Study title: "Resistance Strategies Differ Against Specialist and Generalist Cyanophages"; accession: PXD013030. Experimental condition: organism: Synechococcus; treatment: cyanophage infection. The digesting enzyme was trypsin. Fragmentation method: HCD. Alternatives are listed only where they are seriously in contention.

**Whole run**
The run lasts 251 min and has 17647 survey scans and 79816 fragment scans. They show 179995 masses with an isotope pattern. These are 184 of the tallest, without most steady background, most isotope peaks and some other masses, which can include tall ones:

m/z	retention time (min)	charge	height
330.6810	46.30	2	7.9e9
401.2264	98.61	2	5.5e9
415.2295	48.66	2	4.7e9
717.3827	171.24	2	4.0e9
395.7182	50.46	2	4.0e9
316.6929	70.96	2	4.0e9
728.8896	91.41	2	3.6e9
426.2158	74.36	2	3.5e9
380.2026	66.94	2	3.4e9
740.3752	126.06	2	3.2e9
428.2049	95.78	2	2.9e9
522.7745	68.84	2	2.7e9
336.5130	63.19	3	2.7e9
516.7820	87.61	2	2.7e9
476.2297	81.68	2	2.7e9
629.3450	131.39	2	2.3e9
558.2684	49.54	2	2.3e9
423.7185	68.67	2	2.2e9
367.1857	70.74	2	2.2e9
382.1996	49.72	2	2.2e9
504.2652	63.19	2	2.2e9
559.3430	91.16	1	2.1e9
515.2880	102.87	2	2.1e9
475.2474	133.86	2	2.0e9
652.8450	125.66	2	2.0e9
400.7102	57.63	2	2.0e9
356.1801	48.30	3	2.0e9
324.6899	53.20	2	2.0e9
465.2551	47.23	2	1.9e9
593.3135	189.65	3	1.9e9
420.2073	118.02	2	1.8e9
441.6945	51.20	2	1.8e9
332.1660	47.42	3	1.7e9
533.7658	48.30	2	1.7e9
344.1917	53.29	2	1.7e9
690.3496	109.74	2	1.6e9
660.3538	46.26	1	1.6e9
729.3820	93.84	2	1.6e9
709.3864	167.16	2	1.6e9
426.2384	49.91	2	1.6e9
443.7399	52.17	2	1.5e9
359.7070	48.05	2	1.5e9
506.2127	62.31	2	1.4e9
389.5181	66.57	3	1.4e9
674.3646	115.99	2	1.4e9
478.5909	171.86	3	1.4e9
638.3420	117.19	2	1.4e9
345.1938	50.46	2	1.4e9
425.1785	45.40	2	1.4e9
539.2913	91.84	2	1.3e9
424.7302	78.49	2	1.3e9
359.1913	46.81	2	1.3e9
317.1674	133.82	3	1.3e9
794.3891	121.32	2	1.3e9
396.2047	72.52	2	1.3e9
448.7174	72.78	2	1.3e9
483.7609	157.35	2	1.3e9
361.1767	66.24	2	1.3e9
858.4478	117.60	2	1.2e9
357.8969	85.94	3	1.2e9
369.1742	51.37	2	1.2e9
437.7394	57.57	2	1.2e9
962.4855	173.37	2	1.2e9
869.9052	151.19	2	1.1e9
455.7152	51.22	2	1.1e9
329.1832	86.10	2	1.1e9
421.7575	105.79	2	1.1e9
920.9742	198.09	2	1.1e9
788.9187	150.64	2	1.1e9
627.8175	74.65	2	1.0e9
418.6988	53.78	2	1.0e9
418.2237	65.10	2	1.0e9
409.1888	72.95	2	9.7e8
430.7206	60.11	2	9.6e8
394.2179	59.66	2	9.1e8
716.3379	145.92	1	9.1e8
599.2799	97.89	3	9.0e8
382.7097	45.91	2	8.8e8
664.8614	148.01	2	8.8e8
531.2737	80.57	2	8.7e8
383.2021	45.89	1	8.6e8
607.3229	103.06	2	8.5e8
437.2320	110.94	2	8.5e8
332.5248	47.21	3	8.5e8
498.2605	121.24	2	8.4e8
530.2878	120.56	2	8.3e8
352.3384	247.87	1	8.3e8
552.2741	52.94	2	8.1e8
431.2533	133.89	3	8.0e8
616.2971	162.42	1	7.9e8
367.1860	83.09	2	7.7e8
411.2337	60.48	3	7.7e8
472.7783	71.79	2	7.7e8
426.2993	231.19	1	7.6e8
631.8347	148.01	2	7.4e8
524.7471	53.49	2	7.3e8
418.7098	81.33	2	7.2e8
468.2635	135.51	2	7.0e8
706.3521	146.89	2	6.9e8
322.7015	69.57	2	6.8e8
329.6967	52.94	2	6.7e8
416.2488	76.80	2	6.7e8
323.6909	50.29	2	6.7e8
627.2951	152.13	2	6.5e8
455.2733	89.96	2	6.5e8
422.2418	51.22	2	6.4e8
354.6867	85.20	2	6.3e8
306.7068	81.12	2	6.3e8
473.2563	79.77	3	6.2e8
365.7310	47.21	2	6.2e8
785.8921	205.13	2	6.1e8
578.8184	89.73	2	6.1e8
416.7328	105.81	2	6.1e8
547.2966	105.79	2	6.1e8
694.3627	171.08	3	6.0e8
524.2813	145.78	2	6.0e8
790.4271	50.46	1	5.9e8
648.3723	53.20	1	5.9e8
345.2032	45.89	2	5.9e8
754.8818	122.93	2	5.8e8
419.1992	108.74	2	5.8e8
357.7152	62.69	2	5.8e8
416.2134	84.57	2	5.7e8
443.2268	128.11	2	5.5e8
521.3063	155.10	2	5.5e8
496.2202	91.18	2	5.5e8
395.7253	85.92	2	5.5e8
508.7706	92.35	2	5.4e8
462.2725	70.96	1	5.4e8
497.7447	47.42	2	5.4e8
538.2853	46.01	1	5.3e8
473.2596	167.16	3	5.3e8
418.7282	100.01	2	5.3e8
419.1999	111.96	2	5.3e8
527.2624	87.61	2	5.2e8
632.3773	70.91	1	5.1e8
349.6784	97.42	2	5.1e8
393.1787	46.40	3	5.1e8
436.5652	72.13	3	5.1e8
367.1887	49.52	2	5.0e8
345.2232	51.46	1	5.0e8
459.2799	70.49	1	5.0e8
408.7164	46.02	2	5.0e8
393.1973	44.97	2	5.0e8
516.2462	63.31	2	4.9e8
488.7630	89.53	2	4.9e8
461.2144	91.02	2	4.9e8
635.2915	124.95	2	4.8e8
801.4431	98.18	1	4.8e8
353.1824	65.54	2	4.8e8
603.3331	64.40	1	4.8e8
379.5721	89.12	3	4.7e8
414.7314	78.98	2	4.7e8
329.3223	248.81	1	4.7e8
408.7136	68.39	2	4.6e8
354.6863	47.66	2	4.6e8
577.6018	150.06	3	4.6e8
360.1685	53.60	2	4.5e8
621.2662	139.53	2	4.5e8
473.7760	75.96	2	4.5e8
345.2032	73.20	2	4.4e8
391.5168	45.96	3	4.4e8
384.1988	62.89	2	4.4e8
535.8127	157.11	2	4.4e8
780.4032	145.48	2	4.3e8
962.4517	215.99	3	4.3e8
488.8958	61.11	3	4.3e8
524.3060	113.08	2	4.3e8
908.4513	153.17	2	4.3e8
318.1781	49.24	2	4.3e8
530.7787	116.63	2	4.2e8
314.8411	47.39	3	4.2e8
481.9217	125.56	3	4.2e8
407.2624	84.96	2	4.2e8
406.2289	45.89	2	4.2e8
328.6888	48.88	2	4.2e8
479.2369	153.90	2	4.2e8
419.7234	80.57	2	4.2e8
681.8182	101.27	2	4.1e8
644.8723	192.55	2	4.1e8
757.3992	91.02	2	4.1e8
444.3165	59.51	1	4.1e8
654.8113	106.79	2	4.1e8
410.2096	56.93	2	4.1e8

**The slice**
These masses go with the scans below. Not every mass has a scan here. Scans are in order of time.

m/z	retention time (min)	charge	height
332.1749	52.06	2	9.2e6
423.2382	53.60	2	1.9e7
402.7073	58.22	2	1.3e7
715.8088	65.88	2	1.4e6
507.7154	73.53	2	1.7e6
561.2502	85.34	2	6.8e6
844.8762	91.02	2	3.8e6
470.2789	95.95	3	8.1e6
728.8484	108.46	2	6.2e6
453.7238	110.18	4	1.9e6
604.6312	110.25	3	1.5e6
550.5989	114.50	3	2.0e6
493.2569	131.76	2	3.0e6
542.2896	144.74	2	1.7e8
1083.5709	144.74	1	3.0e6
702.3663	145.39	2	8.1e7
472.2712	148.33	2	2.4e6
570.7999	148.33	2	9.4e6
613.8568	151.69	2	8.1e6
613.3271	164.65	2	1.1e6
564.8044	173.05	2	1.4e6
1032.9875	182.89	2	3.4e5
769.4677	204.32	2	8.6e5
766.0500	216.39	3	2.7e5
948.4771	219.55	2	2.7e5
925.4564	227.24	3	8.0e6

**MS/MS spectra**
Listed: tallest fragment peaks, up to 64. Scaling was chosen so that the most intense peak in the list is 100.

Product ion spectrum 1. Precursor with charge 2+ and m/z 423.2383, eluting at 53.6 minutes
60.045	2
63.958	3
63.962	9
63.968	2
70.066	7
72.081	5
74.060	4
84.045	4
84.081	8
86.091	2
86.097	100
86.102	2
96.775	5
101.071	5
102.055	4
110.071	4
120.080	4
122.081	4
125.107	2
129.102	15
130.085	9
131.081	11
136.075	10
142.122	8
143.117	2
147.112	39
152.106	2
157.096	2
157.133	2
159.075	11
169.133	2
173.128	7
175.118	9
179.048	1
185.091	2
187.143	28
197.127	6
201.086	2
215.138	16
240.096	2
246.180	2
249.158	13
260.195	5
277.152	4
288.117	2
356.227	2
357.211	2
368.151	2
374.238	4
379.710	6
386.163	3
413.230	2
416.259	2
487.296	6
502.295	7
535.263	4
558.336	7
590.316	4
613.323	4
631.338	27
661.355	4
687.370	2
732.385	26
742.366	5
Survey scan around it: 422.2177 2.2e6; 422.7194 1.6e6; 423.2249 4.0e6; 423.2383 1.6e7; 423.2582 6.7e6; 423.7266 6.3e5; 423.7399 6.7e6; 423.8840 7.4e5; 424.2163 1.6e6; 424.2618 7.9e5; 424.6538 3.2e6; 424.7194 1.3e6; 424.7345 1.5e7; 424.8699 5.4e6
Possible sequences: {"LTEQQVK": 0.99}
Identified fragments:
72.08  imm(V)
74.06  imm(T)
84.05  imm(E-H2O)
84.08  imm(K-NH3)
86.10  imm(L/I)
101.07  imm(Q)
102.06  imm(E)
129.10  y1-H2O
130.09  y1-NH3
147.11  y1
187.14  a2
197.13  b2-H2O
215.14  b2
246.18  y2
356.23  y3-H2O
357.21  y3-NH3
368.15  int. EQQ-H2O
374.24  y3
386.16  int. EQQ
502.30  y4
613.32  y5-H2O
631.34  y5
732.39  y6

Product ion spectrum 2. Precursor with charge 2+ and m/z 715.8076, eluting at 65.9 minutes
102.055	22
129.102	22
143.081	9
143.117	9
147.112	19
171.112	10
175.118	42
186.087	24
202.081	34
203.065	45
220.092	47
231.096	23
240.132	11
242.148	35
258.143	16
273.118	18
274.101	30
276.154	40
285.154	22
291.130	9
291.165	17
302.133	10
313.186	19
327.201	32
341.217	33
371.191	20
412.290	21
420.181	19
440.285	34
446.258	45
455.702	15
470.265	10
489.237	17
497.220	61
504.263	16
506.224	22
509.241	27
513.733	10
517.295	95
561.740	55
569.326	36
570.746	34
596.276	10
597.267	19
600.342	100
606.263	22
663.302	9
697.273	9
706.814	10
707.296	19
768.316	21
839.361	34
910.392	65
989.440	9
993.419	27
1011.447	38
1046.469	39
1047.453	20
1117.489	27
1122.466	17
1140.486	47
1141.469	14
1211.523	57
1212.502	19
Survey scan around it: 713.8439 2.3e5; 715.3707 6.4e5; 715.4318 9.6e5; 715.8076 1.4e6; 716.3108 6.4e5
Possible sequences: {"SNHGLSGDAATEANS": 0.99}
Identified fragments:
102.06  imm(E)
143.08  int. AA
143.12  int. GL-CO
171.11  int. GL
186.09  int. AN
202.08  b2
203.07  y2-NH3
220.09  y2
231.10  int. TE
240.13  int. GLS-H2O
258.14  int. GLS
273.12  y3-H2O
274.10  y3-NH3
291.13  y3
302.13  int. ATE
420.18  b9(2+)
455.70  b10(2+)
497.22  b11-H2O(2+)
506.22  b11(2+)
509.24  b5
561.74  b12-H2O(2+)
570.75  b12(2+)
596.28  b6
597.27  b13-H2O(2+)
606.26  b13(2+)
663.30  y7
706.81  p-H2O(2+)
707.30  p-NH3(2+)
768.32  b8
839.36  b9
910.39  b10
993.42  b11-H2O
1011.45  b11
1122.47  b12-H2O
1140.49  b12
1211.52  b13
1212.50  y13-NH3

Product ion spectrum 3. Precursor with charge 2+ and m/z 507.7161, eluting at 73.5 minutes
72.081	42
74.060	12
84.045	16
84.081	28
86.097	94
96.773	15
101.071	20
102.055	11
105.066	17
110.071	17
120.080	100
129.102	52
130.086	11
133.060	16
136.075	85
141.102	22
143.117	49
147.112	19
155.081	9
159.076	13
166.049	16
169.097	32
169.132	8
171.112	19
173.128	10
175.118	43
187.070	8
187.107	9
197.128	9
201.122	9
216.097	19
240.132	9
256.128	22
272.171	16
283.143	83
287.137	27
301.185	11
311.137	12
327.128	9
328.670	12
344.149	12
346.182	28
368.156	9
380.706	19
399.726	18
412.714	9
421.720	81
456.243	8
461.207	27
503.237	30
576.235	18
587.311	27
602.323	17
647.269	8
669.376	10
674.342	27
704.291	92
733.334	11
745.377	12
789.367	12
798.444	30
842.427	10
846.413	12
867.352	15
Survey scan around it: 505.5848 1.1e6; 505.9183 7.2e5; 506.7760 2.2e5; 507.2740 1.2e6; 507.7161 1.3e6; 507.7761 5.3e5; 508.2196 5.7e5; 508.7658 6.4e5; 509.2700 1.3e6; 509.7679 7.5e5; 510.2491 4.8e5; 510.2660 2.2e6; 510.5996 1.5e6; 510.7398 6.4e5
Possible sequences: {"FYGADN(+0.98)GNR": 0.95}
Identified fragments:
120.08  imm(F)
136.08  imm(Y)
175.12  y1
283.14  a2
311.14  b2
346.18  y3
368.16  b3
461.21  y4
576.24  y5
647.27  y6
704.29  y7
867.35  y8

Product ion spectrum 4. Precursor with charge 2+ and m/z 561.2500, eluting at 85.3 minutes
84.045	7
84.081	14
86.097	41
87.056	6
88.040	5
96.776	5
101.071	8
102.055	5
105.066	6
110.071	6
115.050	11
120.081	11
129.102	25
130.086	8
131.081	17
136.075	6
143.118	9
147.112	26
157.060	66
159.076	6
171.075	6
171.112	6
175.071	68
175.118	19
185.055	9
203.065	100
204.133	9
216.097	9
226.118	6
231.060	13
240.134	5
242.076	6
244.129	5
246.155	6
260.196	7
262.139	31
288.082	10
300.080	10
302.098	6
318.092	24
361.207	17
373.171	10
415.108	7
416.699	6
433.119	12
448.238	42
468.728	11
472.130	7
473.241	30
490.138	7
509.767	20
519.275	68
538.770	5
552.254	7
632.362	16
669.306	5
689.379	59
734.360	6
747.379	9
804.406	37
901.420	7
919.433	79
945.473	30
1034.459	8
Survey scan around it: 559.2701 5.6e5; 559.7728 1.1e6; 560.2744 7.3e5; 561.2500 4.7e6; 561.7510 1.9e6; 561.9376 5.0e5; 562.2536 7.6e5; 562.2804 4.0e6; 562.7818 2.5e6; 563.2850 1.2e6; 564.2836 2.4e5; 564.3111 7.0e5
Possible sequences: {"SDDDGLASVDK": 0.99}
Identified fragments:
84.08  imm(K-NH3)
86.10  imm(L/I)
88.04  imm(D)
129.10  y1-H2O
130.09  y1-NH3
131.08  int. AS-CO
143.12  int. GL-CO
147.11  y1
159.08  int. AS
171.11  int. GL
175.07  a2
185.06  b2-H2O
203.07  b2
231.06  int. DD
244.13  y2-H2O
262.14  y2
288.08  int. DDG
300.08  b3-H2O
318.09  b3
361.21  y3
373.17  int. ASVD
415.11  b4-H2O
433.12  b4
448.24  y4
472.13  b5-H2O
490.14  b5
519.28  y5
632.36  y6
689.38  y7
804.41  y8
901.42  y9-H2O
919.43  y9
1034.46  y10

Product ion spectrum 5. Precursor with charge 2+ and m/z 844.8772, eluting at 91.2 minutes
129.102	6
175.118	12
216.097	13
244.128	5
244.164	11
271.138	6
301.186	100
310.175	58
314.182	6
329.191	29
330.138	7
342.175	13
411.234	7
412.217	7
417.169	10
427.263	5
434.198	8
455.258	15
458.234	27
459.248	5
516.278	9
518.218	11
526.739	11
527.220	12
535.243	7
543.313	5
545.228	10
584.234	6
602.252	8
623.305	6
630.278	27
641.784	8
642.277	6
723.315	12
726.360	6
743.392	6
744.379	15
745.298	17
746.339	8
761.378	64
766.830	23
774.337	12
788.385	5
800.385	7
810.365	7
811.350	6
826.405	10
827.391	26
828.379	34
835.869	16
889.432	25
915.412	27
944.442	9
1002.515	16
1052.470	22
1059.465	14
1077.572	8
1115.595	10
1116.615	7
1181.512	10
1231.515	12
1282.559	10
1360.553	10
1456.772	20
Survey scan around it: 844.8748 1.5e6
Possible sequences: {"GVSYTEHAVDGDEPGR": 0.99}
Identified fragments:
129.10  a2
175.12  y1
244.13  b3
329.19  y3
458.23  y4
526.74  y10(2+)
630.28  y6
641.78  y12(2+)
723.32  y13(2+)
746.34  a7
766.83  y14(2+)
774.34  b7
835.87  p-H2O(2+)
915.41  y9
944.44  b9
1052.47  y10
1059.47  b10
1181.51  y11
1231.52  b12
1282.56  y12
1360.55  b13

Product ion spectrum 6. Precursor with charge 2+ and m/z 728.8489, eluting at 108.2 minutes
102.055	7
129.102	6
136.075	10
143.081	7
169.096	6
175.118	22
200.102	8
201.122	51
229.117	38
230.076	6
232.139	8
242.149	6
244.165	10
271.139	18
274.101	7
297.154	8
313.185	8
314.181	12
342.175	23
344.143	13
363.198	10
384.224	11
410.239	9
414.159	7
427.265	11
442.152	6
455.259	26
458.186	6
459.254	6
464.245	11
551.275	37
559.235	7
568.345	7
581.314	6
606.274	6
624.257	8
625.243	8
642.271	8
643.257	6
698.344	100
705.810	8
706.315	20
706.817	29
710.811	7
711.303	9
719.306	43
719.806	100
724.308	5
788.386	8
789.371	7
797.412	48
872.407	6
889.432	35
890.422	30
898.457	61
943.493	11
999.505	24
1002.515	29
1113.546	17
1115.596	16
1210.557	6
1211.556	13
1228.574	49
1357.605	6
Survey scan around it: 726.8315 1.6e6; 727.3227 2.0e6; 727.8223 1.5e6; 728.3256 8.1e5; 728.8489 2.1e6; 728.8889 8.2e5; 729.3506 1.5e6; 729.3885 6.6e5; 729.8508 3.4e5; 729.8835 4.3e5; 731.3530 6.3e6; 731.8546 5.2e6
Possible sequences: {"VEDNTTVFSTSTR": 0.99}
Identified fragments:
102.06  imm(E)
175.12  y1
201.12  a2
229.12  b2
230.08  int. DN
344.14  b3
363.20  y3
458.19  b4
464.25  y4
551.28  y5
559.24  b5
606.27  y11-NH3(2+)
642.27  b6-H2O
643.26  b6-NH3
698.34  y6
797.41  y7
898.46  y8
999.51  y9
1113.55  y10
1210.56  y11-H2O
1211.56  y11-NH3
1228.57  y11
1357.61  y12
Another precursor seems to contribute: AAAGALITNTNSQPK/2 at m/z 728.89, with b2 143.08, y2 244.17, b4 271.14, b5 342.18, b6 455.26, y4 459.25, b7 568.35, y7 788.39, y8 889.43, y9 1002.52, y10 1115.60

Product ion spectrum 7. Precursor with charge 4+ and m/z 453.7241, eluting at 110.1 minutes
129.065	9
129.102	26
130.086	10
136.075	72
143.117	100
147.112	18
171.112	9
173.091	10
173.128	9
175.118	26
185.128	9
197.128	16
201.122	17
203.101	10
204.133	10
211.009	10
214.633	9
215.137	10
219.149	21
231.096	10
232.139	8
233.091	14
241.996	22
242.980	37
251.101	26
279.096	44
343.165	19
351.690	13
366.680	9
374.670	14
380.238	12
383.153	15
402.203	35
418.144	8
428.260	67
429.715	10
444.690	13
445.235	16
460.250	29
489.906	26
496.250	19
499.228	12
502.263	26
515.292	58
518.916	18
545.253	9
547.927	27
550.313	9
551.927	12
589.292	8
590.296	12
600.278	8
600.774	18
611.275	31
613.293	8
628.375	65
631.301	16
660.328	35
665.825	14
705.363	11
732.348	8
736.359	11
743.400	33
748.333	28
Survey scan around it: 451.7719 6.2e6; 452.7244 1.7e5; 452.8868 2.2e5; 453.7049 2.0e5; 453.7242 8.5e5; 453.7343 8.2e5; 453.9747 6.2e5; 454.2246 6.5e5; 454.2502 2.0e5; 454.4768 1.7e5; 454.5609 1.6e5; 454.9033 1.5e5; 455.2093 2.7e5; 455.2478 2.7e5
Possible sequences: {"(+57.02)-LSSHLQNNIHDFSSR": 0.45, "LSSH(+57.02)LQNNIHDFSSR": 0.40}
Identified fragments for the leading candidate:
143.12  a1
171.11  b1
175.12  y1
374.67  y6(2+)
489.91  y12(3+)
496.25  y4
518.92  y13(3+)
545.25  y9(2+)
547.93  y14(3+)
600.28  y10-H2O(2+)
600.77  y10-NH3(2+)
611.28  y5
665.83  y11(2+)
705.36  b6-H2O
732.35  b12(2+)
748.33  y6

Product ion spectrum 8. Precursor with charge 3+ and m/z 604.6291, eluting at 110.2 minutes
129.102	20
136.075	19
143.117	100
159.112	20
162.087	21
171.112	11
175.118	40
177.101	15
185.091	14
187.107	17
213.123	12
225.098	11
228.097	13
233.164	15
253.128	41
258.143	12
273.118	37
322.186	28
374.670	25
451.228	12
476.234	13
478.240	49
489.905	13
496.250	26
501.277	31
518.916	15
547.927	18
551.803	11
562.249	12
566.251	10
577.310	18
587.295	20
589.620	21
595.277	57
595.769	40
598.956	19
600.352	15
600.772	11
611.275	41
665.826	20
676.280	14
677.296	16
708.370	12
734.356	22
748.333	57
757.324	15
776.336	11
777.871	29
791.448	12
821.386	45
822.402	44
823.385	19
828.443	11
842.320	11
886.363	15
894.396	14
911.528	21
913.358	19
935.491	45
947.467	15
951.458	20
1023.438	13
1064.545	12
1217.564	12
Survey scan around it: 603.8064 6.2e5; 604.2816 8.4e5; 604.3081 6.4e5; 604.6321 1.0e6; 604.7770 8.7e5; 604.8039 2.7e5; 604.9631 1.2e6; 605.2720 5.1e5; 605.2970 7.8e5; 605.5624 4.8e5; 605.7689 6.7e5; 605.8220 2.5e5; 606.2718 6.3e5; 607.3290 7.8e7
Possible sequences: {"(+57.02)-LSSHLQNNIHDFSSR": 0.80}
Identified fragments:
143.12  a1
171.11  b1
175.12  y1
225.10  int. SH
258.14  b2
374.67  y6(2+)
476.23  b8(2+)
478.24  y4-H2O
489.91  y12(3+)
496.25  y4
518.92  y13(3+)
547.93  y14(3+)
577.31  b5-H2O
598.96  p-NH3(3+)
600.77  y10-NH3(2+)
611.28  y5
665.83  y11(2+)
734.36  y12(2+)
748.33  y6
777.87  y13(2+)
821.39  y14(2+)
951.46  b8
1064.55  b9
1217.56  y10

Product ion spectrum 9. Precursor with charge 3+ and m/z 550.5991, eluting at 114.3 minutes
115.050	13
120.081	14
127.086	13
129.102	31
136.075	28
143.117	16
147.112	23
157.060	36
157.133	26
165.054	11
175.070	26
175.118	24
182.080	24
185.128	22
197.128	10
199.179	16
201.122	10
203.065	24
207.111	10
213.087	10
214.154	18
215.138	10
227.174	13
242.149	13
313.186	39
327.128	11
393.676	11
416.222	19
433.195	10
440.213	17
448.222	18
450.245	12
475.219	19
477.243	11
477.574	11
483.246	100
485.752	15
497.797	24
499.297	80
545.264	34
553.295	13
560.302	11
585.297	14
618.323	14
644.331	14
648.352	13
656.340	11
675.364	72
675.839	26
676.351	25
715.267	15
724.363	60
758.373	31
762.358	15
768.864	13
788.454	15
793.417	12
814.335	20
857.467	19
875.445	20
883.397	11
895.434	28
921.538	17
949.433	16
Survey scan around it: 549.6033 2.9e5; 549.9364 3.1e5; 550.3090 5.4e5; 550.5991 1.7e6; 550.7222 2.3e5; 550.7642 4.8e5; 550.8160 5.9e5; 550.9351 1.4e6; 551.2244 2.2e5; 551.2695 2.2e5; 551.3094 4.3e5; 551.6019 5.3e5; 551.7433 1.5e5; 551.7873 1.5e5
Possible sequences: {"SDPDNLLHGSDPQVR": 0.99}
Identified fragments:
175.07  a2
175.12  y1
203.07  b2
327.13  int. PDN
440.21  int. PDNL
448.22  y8(2+)
475.22  b9(2+)
483.25  y13(3+)
499.30  y4
553.30  int. PDNLL
618.32  y11(2+)
675.84  y12(2+)
724.36  y13(2+)
758.37  y7
895.43  y8
949.43  b9

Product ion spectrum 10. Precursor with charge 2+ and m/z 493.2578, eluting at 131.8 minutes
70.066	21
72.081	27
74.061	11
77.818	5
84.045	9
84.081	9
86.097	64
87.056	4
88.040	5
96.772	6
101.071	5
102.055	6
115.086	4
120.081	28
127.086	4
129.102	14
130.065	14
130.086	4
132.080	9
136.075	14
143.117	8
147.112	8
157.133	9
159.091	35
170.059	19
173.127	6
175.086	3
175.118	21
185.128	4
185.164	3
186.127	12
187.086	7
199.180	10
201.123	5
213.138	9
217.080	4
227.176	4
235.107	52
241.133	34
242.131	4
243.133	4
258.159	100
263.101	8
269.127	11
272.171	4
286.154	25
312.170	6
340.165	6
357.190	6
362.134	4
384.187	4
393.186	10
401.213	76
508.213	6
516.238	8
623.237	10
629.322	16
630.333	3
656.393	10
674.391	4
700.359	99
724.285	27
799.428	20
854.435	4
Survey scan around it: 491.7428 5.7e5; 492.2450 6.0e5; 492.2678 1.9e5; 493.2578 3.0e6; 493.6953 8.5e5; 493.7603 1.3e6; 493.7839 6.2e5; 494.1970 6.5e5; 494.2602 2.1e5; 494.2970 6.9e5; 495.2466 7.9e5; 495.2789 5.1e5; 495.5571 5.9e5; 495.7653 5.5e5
Possible sequences: {"WVALDPER": 0.99}
Identified fragments:
70.07  imm(P)
72.08  imm(V)
84.05  imm(E-H2O)
86.10  imm(L/I)
88.04  imm(D)
102.06  imm(E)
157.13  int. AL-CO
159.09  imm(W)
175.12  y1
185.13  int. AL
258.16  a2
286.15  b2
357.19  b3
384.19  y3-NH3
401.21  y3
516.24  y4
629.32  y5
700.36  y6
799.43  y7

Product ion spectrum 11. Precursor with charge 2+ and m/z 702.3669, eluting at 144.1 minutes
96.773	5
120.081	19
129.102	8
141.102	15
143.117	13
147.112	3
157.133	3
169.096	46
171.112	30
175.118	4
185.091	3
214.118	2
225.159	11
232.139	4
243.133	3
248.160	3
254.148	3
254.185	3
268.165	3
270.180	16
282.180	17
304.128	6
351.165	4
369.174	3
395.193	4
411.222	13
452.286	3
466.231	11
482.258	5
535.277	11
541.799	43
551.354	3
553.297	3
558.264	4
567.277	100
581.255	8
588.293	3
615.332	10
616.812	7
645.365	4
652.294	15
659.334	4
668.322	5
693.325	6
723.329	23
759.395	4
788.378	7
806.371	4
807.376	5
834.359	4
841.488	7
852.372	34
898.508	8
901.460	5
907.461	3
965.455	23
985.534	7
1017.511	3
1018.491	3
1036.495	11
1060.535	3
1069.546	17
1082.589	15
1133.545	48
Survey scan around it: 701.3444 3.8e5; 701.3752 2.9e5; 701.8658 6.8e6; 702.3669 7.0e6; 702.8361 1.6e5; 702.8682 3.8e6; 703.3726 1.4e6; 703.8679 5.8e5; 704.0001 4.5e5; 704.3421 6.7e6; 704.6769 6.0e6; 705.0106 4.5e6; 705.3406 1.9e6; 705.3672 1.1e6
Possible sequences: {"SSFPSGPVSQVVGR": 0.98}
Identified fragments:
120.08  imm(F)
175.12  y1
232.14  y2
304.13  b3-H2O
541.80  y11(2+)
615.33  y12(2+)
645.37  y6
841.49  y8
898.51  y9
985.53  y10
1082.59  y11
Another precursor seems to contribute: GLVPAIEAADAM(+15.99)TK/2 at m/z 701.87, with y1 147.11, b2 171.11, y2 248.16, b3 270.18, y3 395.19, y4 466.23, b6 551.35, y5 581.26, y6 652.29, y7 723.33, y8 852.37, y9 965.46, y10 1036.50, y11 1133.55

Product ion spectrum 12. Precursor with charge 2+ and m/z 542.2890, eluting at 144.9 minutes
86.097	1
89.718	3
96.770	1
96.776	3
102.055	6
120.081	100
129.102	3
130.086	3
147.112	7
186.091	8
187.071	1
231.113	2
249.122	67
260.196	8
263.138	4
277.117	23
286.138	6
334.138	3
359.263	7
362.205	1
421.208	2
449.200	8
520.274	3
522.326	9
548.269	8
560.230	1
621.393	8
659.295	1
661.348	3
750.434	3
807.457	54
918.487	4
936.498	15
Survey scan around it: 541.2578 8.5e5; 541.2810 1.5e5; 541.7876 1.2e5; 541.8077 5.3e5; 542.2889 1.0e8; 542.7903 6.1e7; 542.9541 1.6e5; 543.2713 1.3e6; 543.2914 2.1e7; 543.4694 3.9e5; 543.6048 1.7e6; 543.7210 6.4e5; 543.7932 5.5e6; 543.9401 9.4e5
Possible sequences: {"FEGEVYVLK": 0.99}
Identified fragments:
86.10  imm(L/I)
102.06  imm(E)
120.08  imm(F)
129.10  y1-H2O
130.09  y1-NH3
147.11  y1
187.07  int. EG
249.12  a2
260.20  y2
263.14  int. VY
277.12  b2
286.14  int. GEV
334.14  b3
359.26  y3
362.21  int. VYV
449.20  int. GEVY
522.33  y4
621.39  y5
750.43  y6
807.46  y7
918.49  y8-H2O
936.50  y8

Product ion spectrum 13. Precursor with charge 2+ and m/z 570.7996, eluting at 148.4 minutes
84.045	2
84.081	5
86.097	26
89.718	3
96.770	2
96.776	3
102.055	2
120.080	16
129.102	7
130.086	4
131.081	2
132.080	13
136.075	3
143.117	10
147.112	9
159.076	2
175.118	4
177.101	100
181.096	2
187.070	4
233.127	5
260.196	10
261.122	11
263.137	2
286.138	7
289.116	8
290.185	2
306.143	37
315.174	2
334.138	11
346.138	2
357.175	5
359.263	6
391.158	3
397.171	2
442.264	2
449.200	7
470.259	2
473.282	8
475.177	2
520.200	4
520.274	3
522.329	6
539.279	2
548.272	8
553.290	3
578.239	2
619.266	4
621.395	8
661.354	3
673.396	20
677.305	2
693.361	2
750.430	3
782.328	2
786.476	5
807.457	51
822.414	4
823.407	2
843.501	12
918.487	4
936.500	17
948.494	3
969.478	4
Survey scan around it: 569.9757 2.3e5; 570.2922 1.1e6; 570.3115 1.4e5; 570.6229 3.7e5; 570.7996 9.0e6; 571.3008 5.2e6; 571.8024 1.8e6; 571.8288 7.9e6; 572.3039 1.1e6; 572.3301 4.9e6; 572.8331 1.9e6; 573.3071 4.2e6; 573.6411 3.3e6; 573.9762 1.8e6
Compared with scan 12, the neutral mass is about 57.02 Da heavier. The peaks in common include scan 12's y1, y2, y3, y4, y5, y6, y7 and y8. Shifted by that mass: that scan's b2 to 334.14, b3 to 391.16.
Possible sequences: {"(+57.02)-FEGEVYVLK": 0.85}
Identified fragments:
84.05  imm(E-H2O)
84.08  imm(K-NH3)
86.10  imm(L/I)
102.06  imm(E)
120.08  imm(F)
129.10  y1-H2O
130.09  y1-NH3
136.08  imm(Y)
147.11  y1
159.08  int. EG-CO
177.10  a1
187.07  int. EG
260.20  y2
263.14  int. VY
286.14  int. GEV
306.14  a2
334.14  b2
359.26  y3
391.16  b3
449.20  int. GEVY
520.20  b4
522.33  y4
619.27  b5
621.40  y5
750.43  y6
782.33  b6
807.46  y7
918.49  y8-H2O
936.50  y8

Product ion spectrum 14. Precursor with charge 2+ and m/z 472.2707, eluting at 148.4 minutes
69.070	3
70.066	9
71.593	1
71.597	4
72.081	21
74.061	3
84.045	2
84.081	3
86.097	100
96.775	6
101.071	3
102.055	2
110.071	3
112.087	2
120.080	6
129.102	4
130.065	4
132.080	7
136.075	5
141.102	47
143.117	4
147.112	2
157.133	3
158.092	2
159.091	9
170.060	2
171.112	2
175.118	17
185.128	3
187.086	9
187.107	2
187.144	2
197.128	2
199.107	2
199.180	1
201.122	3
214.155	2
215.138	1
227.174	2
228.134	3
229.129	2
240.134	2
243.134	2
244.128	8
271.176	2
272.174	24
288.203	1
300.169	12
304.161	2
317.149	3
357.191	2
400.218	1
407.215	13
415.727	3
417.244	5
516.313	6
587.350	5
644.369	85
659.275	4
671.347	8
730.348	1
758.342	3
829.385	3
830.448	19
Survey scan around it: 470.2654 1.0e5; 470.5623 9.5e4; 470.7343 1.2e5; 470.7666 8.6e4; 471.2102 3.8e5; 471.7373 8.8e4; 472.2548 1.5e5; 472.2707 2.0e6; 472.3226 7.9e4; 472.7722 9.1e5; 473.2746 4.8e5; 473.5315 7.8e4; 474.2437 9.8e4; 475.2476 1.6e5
Possible sequences: {"IWGAVLER": 0.99}
Identified fragments:
72.08  imm(V)
84.05  imm(E-H2O)
86.10  imm(L/I)
102.06  imm(E)
112.09  imm(R-NH3)
143.12  int. AV-CO
158.09  y1-NH3
159.09  imm(W)
171.11  int. AV
175.12  y1
215.14  int. LE-CO
228.13  int. GAV
243.13  int. LE
272.17  a2
300.17  b2
304.16  y2
357.19  b3
400.22  y3-NH3
407.22  y7-NH3(2+)
415.73  y7(2+)
417.24  y3
516.31  y4
587.35  y5
644.37  y6
830.45  y7

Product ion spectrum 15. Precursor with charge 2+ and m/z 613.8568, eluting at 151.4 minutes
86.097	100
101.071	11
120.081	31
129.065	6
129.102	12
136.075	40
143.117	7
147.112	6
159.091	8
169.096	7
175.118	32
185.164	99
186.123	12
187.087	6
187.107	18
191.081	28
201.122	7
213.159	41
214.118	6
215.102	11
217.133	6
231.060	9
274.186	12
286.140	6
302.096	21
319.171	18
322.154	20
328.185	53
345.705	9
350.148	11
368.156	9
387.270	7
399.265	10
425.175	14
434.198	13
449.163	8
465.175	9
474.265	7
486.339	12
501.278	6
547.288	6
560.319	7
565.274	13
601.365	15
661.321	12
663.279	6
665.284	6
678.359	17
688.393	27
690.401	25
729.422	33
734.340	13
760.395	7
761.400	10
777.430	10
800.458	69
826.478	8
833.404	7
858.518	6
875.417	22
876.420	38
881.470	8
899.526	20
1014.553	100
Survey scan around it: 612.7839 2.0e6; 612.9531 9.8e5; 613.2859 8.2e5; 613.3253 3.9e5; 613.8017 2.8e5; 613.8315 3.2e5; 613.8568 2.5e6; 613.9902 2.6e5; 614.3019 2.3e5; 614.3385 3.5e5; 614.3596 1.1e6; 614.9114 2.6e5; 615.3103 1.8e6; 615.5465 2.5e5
Possible sequences: {"LVDVAQDVIVR": 0.99}
Identified fragments:
86.10  imm(L/I)
101.07  imm(Q)
175.12  y1
185.16  a2
187.11  int. VD-CO
213.16  b2
215.10  int. VD
274.19  y2
286.14  int. DVA
328.19  b3
387.27  y3
486.34  y4
601.37  y5
729.42  y6
800.46  y7
899.53  y8
1014.55  y9

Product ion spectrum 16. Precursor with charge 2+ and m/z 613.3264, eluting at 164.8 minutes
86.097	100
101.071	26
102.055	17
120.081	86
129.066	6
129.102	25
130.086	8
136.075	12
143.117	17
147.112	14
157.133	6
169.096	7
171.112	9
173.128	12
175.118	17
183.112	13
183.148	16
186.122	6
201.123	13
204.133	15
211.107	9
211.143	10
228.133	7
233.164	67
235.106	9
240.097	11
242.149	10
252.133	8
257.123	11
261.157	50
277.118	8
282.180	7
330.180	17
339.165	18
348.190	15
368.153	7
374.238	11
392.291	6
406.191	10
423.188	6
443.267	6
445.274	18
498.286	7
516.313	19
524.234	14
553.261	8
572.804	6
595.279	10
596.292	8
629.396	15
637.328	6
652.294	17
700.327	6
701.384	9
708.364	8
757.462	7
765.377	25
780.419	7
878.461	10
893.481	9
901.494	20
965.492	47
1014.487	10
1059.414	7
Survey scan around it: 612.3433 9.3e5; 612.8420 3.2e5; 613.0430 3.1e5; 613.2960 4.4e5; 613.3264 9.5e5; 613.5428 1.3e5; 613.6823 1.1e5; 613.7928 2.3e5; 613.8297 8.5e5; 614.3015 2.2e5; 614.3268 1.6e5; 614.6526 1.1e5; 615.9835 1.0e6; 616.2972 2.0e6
Possible sequences: {"LFSLLQTM(+15.99)EK": 0.99}
Identified fragments:
86.10  imm(L/I)
101.07  imm(Q)
102.06  imm(E)
120.08  imm(F)
129.10  y1-H2O
130.09  y1-NH3
147.11  y1
173.13  int. SL-CO
183.11  int. SL-H2O
201.12  int. SL
233.16  a2
235.11  int. FS
242.15  int. LQ
261.16  b2
330.18  b3-H2O
348.19  b3
423.19  y3
443.27  b4-H2O
524.23  y4
652.29  y5
701.38  y6-CH4SO
765.38  y6
878.46  y7
901.49  y8-CH4SO
965.49  y8

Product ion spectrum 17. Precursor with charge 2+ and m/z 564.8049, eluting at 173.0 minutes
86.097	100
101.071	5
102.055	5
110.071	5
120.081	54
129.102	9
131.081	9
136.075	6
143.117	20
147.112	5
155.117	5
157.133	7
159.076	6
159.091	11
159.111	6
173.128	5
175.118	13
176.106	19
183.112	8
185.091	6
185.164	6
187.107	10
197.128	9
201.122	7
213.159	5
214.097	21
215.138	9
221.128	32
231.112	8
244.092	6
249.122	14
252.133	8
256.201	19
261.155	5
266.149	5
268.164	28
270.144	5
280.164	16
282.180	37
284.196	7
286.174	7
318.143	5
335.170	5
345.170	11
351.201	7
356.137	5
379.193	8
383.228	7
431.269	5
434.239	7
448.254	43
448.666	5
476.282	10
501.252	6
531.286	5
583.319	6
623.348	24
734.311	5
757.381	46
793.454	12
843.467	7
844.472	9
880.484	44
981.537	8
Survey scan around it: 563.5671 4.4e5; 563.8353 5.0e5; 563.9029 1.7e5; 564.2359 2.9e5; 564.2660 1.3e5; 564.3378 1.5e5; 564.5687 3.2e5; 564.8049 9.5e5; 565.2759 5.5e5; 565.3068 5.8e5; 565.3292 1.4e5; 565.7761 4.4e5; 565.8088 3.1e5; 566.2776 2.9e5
Possible sequences: {"FTSGLFTSLR": 0.99}
Identified fragments:
86.10  imm(L/I)
120.08  imm(F)
175.12  y1
221.13  a2
231.11  b2-H2O
249.12  b2
318.14  b3-H2O
476.28  y4
623.35  y5
793.45  y7
880.48  y8
981.54  y9

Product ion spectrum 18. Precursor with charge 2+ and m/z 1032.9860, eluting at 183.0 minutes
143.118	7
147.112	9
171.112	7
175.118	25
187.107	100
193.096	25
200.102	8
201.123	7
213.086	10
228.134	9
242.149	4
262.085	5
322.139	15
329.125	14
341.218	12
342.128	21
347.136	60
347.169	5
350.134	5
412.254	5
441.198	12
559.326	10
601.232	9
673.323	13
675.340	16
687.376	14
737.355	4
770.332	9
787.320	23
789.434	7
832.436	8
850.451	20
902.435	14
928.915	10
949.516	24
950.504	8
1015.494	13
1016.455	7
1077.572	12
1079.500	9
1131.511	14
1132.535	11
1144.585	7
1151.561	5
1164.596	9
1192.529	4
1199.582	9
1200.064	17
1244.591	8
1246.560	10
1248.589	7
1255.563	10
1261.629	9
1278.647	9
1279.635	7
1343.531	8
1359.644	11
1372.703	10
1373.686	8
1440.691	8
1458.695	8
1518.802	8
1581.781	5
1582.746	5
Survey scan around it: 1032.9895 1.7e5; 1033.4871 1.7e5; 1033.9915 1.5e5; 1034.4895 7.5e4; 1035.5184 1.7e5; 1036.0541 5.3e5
Possible sequences: {"VLQAFQYVQSNPDEVC(+57.02)PA": 0.99}
Identified fragments:
187.11  y2
329.13  y3-H2O
341.22  b3
342.13  int. PDE
347.14  y3
347.17  int. QAF
412.25  b4
441.20  int. PDEV
559.33  b5
687.38  b6
787.32  y7
832.44  b7-H2O
850.45  b7
949.52  b8
1077.57  b9
1164.60  b10
1261.63  b11-NH3
1278.65  b11

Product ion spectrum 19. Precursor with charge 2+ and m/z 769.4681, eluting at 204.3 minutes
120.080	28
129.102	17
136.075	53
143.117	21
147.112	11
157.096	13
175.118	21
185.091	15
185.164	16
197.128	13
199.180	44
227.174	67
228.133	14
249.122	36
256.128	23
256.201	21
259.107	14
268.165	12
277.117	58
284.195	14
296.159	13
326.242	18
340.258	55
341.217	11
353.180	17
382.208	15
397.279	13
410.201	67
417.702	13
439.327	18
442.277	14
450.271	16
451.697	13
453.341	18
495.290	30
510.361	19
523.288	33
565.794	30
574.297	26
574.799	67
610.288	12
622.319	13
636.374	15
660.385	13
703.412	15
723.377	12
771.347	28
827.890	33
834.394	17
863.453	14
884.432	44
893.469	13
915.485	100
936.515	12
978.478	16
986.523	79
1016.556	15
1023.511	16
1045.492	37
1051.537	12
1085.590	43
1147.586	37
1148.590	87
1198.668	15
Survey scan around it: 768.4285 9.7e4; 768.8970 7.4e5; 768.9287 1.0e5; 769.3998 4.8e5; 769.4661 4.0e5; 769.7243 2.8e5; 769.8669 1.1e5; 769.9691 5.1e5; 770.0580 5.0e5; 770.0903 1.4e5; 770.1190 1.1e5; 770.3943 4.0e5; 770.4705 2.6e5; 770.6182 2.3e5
Possible sequences: {"LLLLVAPDGVSTLAR": 0.99}
Identified fragments:
175.12  y1
199.18  a2
227.17  b2
268.17  int. VAP
284.20  int. LVA
326.24  int. LLV
340.26  b3
397.28  int. LLVA
439.33  int. LLLV
442.28  y4-H2O
453.34  b4
703.41  y7
915.49  y9
986.52  y10
1085.59  y11
1198.67  y12

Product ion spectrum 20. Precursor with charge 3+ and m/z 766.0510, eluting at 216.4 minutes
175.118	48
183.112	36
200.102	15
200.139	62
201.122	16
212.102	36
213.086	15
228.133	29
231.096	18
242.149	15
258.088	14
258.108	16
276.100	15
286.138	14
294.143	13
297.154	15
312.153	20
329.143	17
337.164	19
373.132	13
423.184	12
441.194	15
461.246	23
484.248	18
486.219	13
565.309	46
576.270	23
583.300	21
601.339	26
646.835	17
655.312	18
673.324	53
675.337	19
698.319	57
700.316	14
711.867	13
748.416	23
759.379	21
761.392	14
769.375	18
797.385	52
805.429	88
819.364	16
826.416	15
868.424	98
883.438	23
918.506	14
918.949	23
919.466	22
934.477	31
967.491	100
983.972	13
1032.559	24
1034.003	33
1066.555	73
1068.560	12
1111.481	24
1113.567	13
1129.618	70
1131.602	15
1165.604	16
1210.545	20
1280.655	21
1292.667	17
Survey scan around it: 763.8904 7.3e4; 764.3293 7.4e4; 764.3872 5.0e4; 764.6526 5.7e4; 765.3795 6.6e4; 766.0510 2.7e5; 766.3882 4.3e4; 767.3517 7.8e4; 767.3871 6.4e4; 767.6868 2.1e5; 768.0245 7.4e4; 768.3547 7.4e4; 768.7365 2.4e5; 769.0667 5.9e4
Possible sequences: {"GSMIQ(+0.98)IGDTVYPNLGFNALQR via the M+1 peak": 0.75, "GSMIQIGDTVYPNLGFNALQR via the M+2 peak": 0.15}
Identified fragments for the leading candidate:
175.12  y1
258.09  b3-H2O
276.10  b3
286.14  int. IGD
565.31  y10(2+)
601.34  y5
646.84  y11(2+)
748.42  y6
805.43  y7
918.51  y8
1032.56  y9
1129.62  y10
1292.67  y11
Another precursor seems to contribute: QVTEADLDAADVVVAVDEAAHR/3 at m/z 765.38, with b2 228.13, y6 698.32, y7 797.39, y8 868.42, y9 967.49, y10 1066.56, y12 1280.66

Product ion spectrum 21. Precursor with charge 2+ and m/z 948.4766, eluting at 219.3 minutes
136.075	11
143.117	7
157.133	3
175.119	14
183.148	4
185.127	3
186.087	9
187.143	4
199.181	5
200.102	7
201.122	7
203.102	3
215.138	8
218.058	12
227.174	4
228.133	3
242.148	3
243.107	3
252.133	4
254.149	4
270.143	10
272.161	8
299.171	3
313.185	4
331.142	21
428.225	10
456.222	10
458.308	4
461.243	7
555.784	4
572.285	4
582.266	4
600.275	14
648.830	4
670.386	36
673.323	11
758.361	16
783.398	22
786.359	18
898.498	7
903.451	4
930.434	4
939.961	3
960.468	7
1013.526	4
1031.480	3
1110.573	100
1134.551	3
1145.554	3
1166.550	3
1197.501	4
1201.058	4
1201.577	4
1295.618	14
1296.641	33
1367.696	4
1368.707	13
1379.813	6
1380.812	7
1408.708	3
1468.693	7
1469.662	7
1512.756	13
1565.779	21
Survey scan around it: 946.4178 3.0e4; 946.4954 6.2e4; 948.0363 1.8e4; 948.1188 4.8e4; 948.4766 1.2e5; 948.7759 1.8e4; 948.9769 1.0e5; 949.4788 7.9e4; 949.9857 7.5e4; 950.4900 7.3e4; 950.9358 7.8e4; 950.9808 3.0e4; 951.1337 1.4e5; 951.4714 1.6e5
Possible sequences: {"C(+57.02)GLPTAWPDLDPDAVLR": 0.90}
Identified fragments:
175.12  y1
218.06  b2
252.13  int. PTA-H2O
270.14  int. PTA
331.14  b3
456.22  int. PTAW
458.31  y4
555.78  y10(2+)
572.29  a6
582.27  b6-H2O
600.28  b6
648.83  y11(2+)
670.39  y6
758.36  a7
783.40  y14(2+)
786.36  b7
898.50  y8
939.96  p-NH3(2+)
1013.53  y9
1110.57  y10
1296.64  y11
1367.70  y12
1565.78  y14

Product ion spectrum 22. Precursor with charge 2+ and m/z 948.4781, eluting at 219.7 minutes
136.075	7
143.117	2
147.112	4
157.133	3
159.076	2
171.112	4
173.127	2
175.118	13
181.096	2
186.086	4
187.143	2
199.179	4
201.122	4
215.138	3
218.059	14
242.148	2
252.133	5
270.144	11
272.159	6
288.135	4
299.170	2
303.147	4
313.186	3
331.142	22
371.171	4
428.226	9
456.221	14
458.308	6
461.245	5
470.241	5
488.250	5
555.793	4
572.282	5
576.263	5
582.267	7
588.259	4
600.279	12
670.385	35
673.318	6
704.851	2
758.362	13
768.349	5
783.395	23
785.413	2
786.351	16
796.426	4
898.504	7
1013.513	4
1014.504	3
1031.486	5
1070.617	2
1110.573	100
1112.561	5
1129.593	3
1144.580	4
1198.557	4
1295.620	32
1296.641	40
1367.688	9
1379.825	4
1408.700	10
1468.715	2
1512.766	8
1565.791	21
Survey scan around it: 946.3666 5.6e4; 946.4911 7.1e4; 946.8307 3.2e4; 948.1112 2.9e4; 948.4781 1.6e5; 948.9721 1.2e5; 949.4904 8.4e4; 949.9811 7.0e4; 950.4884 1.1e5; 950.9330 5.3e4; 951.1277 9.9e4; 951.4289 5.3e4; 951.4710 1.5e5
Same precursor as scan 21 and at about the same time. Recurring here: scan 21's y8, y9, y10, y10(2+), y11, y12, y14 and y14(2+).
Possible sequences: {"C(+57.02)GLPTAWPDLDPDAVLR": 0.90}
Identified fragments:
143.12  int. GL-CO
171.11  int. GL
175.12  y1
218.06  b2
252.13  int. PTA-H2O
270.14  int. PTA
303.15  a3
331.14  b3
456.22  int. PTAW
458.31  y4
555.79  y10(2+)
572.28  a6
582.27  b6-H2O
600.28  b6
670.39  y6
758.36  a7
768.35  b7-H2O
783.40  y14(2+)
785.41  y7
786.35  b7
898.50  y8
1013.51  y9
1110.57  y10
1296.64  y11
1367.69  y12
1468.72  y13
1565.79  y14

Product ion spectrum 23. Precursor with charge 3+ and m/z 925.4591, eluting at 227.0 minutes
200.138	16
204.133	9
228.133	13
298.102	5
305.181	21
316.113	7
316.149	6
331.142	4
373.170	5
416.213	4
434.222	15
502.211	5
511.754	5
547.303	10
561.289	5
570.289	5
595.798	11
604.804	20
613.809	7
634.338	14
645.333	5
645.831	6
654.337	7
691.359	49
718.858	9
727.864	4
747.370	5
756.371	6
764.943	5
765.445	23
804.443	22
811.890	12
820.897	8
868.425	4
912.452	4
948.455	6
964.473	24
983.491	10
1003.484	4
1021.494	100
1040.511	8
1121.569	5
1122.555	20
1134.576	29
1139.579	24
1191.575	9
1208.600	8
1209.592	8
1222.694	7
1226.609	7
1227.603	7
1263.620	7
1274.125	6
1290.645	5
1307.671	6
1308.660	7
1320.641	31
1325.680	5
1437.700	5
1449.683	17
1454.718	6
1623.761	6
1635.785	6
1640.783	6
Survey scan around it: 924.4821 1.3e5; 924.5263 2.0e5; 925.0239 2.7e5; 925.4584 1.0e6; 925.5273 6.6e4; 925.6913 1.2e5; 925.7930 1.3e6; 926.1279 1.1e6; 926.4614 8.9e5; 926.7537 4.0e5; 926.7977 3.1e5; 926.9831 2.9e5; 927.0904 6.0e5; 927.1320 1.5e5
Possible sequences: {"QVVDFAHSVGVSVEGELGC(+57.02)LGSLETGK": 0.99}
Identified fragments:
200.14  a2
204.13  y2
228.13  b2
298.10  int. EGE-H2O
305.18  y3
316.11  int. EGE
316.15  int. SVE
331.14  int. LGC(+57.02)
373.17  int. SVEG
416.21  y4-H2O
434.22  y4
511.75  b10-H2O(2+)
547.30  y5
561.29  b11-H2O(2+)
570.29  b11(2+)
604.80  b12-H2O(2+)
613.81  b12(2+)
634.34  y6
654.34  b13-H2O(2+)
691.36  y7
718.86  b14-H2O(2+)
727.86  b14(2+)
747.37  b15-H2O(2+)
756.37  b15(2+)
804.44  y8
811.89  b16-H2O(2+)
820.90  b16(2+)
868.43  b17-H2O(2+)
964.47  y9
983.49  b9
1003.48  y10-H2O
1021.49  y10
1040.51  b10
1121.57  b11-H2O
1122.56  b11-NH3
1134.58  y11
1139.58  b11
1208.60  b12-H2O
1209.59  b12-NH3
1226.61  b12
1227.60  b12 M+1
1263.62  y12
1274.13  y25(2+)
1307.67  b13-H2O
1308.66  b13-NH3
1320.64  y13
1325.68  b13
1437.70  b14-NH3
1449.68  y14
1454.72  b14
1623.76  b16-NH3
1635.79  y16
1640.78  b16

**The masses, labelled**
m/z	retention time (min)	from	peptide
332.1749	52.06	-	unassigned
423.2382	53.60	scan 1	LTEQQVK
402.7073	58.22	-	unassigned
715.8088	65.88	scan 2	SNHGLSGDAATEANS
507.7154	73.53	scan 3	FYGADN(+0.98)GNR
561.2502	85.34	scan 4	SDDDGLASVDK
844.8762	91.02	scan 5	GVSYTEHAVDGDEPGR
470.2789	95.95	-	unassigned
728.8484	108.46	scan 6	VEDNTTVFSTSTR
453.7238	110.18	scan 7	(+57.02)-LSSHLQNNIHDFSSR (site uncertain)
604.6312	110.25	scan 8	(+57.02)-LSSHLQNNIHDFSSR (uncertain)
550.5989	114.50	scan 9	SDPDNLLHGSDPQVR
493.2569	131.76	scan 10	WVALDPER
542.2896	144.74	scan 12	FEGEVYVLK
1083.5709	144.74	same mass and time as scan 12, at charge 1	FEGEVYVLK
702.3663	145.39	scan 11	SSFPSGPVSQVVGR
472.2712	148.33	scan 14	IWGAVLER
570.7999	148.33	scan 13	(+57.02)-FEGEVYVLK
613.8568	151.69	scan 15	LVDVAQDVIVR
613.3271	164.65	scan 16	LFSLLQTM(+15.99)EK
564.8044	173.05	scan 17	FTSGLFTSLR
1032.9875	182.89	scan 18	VLQAFQYVQSNPDEVC(+57.02)PA
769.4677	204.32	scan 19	LLLLVAPDGVSTLAR
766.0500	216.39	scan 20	GSMIQ(+0.98)IGDTVYPNLGFNALQR via the M+1 peak (uncertain)
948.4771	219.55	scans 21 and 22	C(+57.02)GLPTAWPDLDPDAVLR
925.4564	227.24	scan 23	QVVDFAHSVGVSVEGELGC(+57.02)LGSLETGK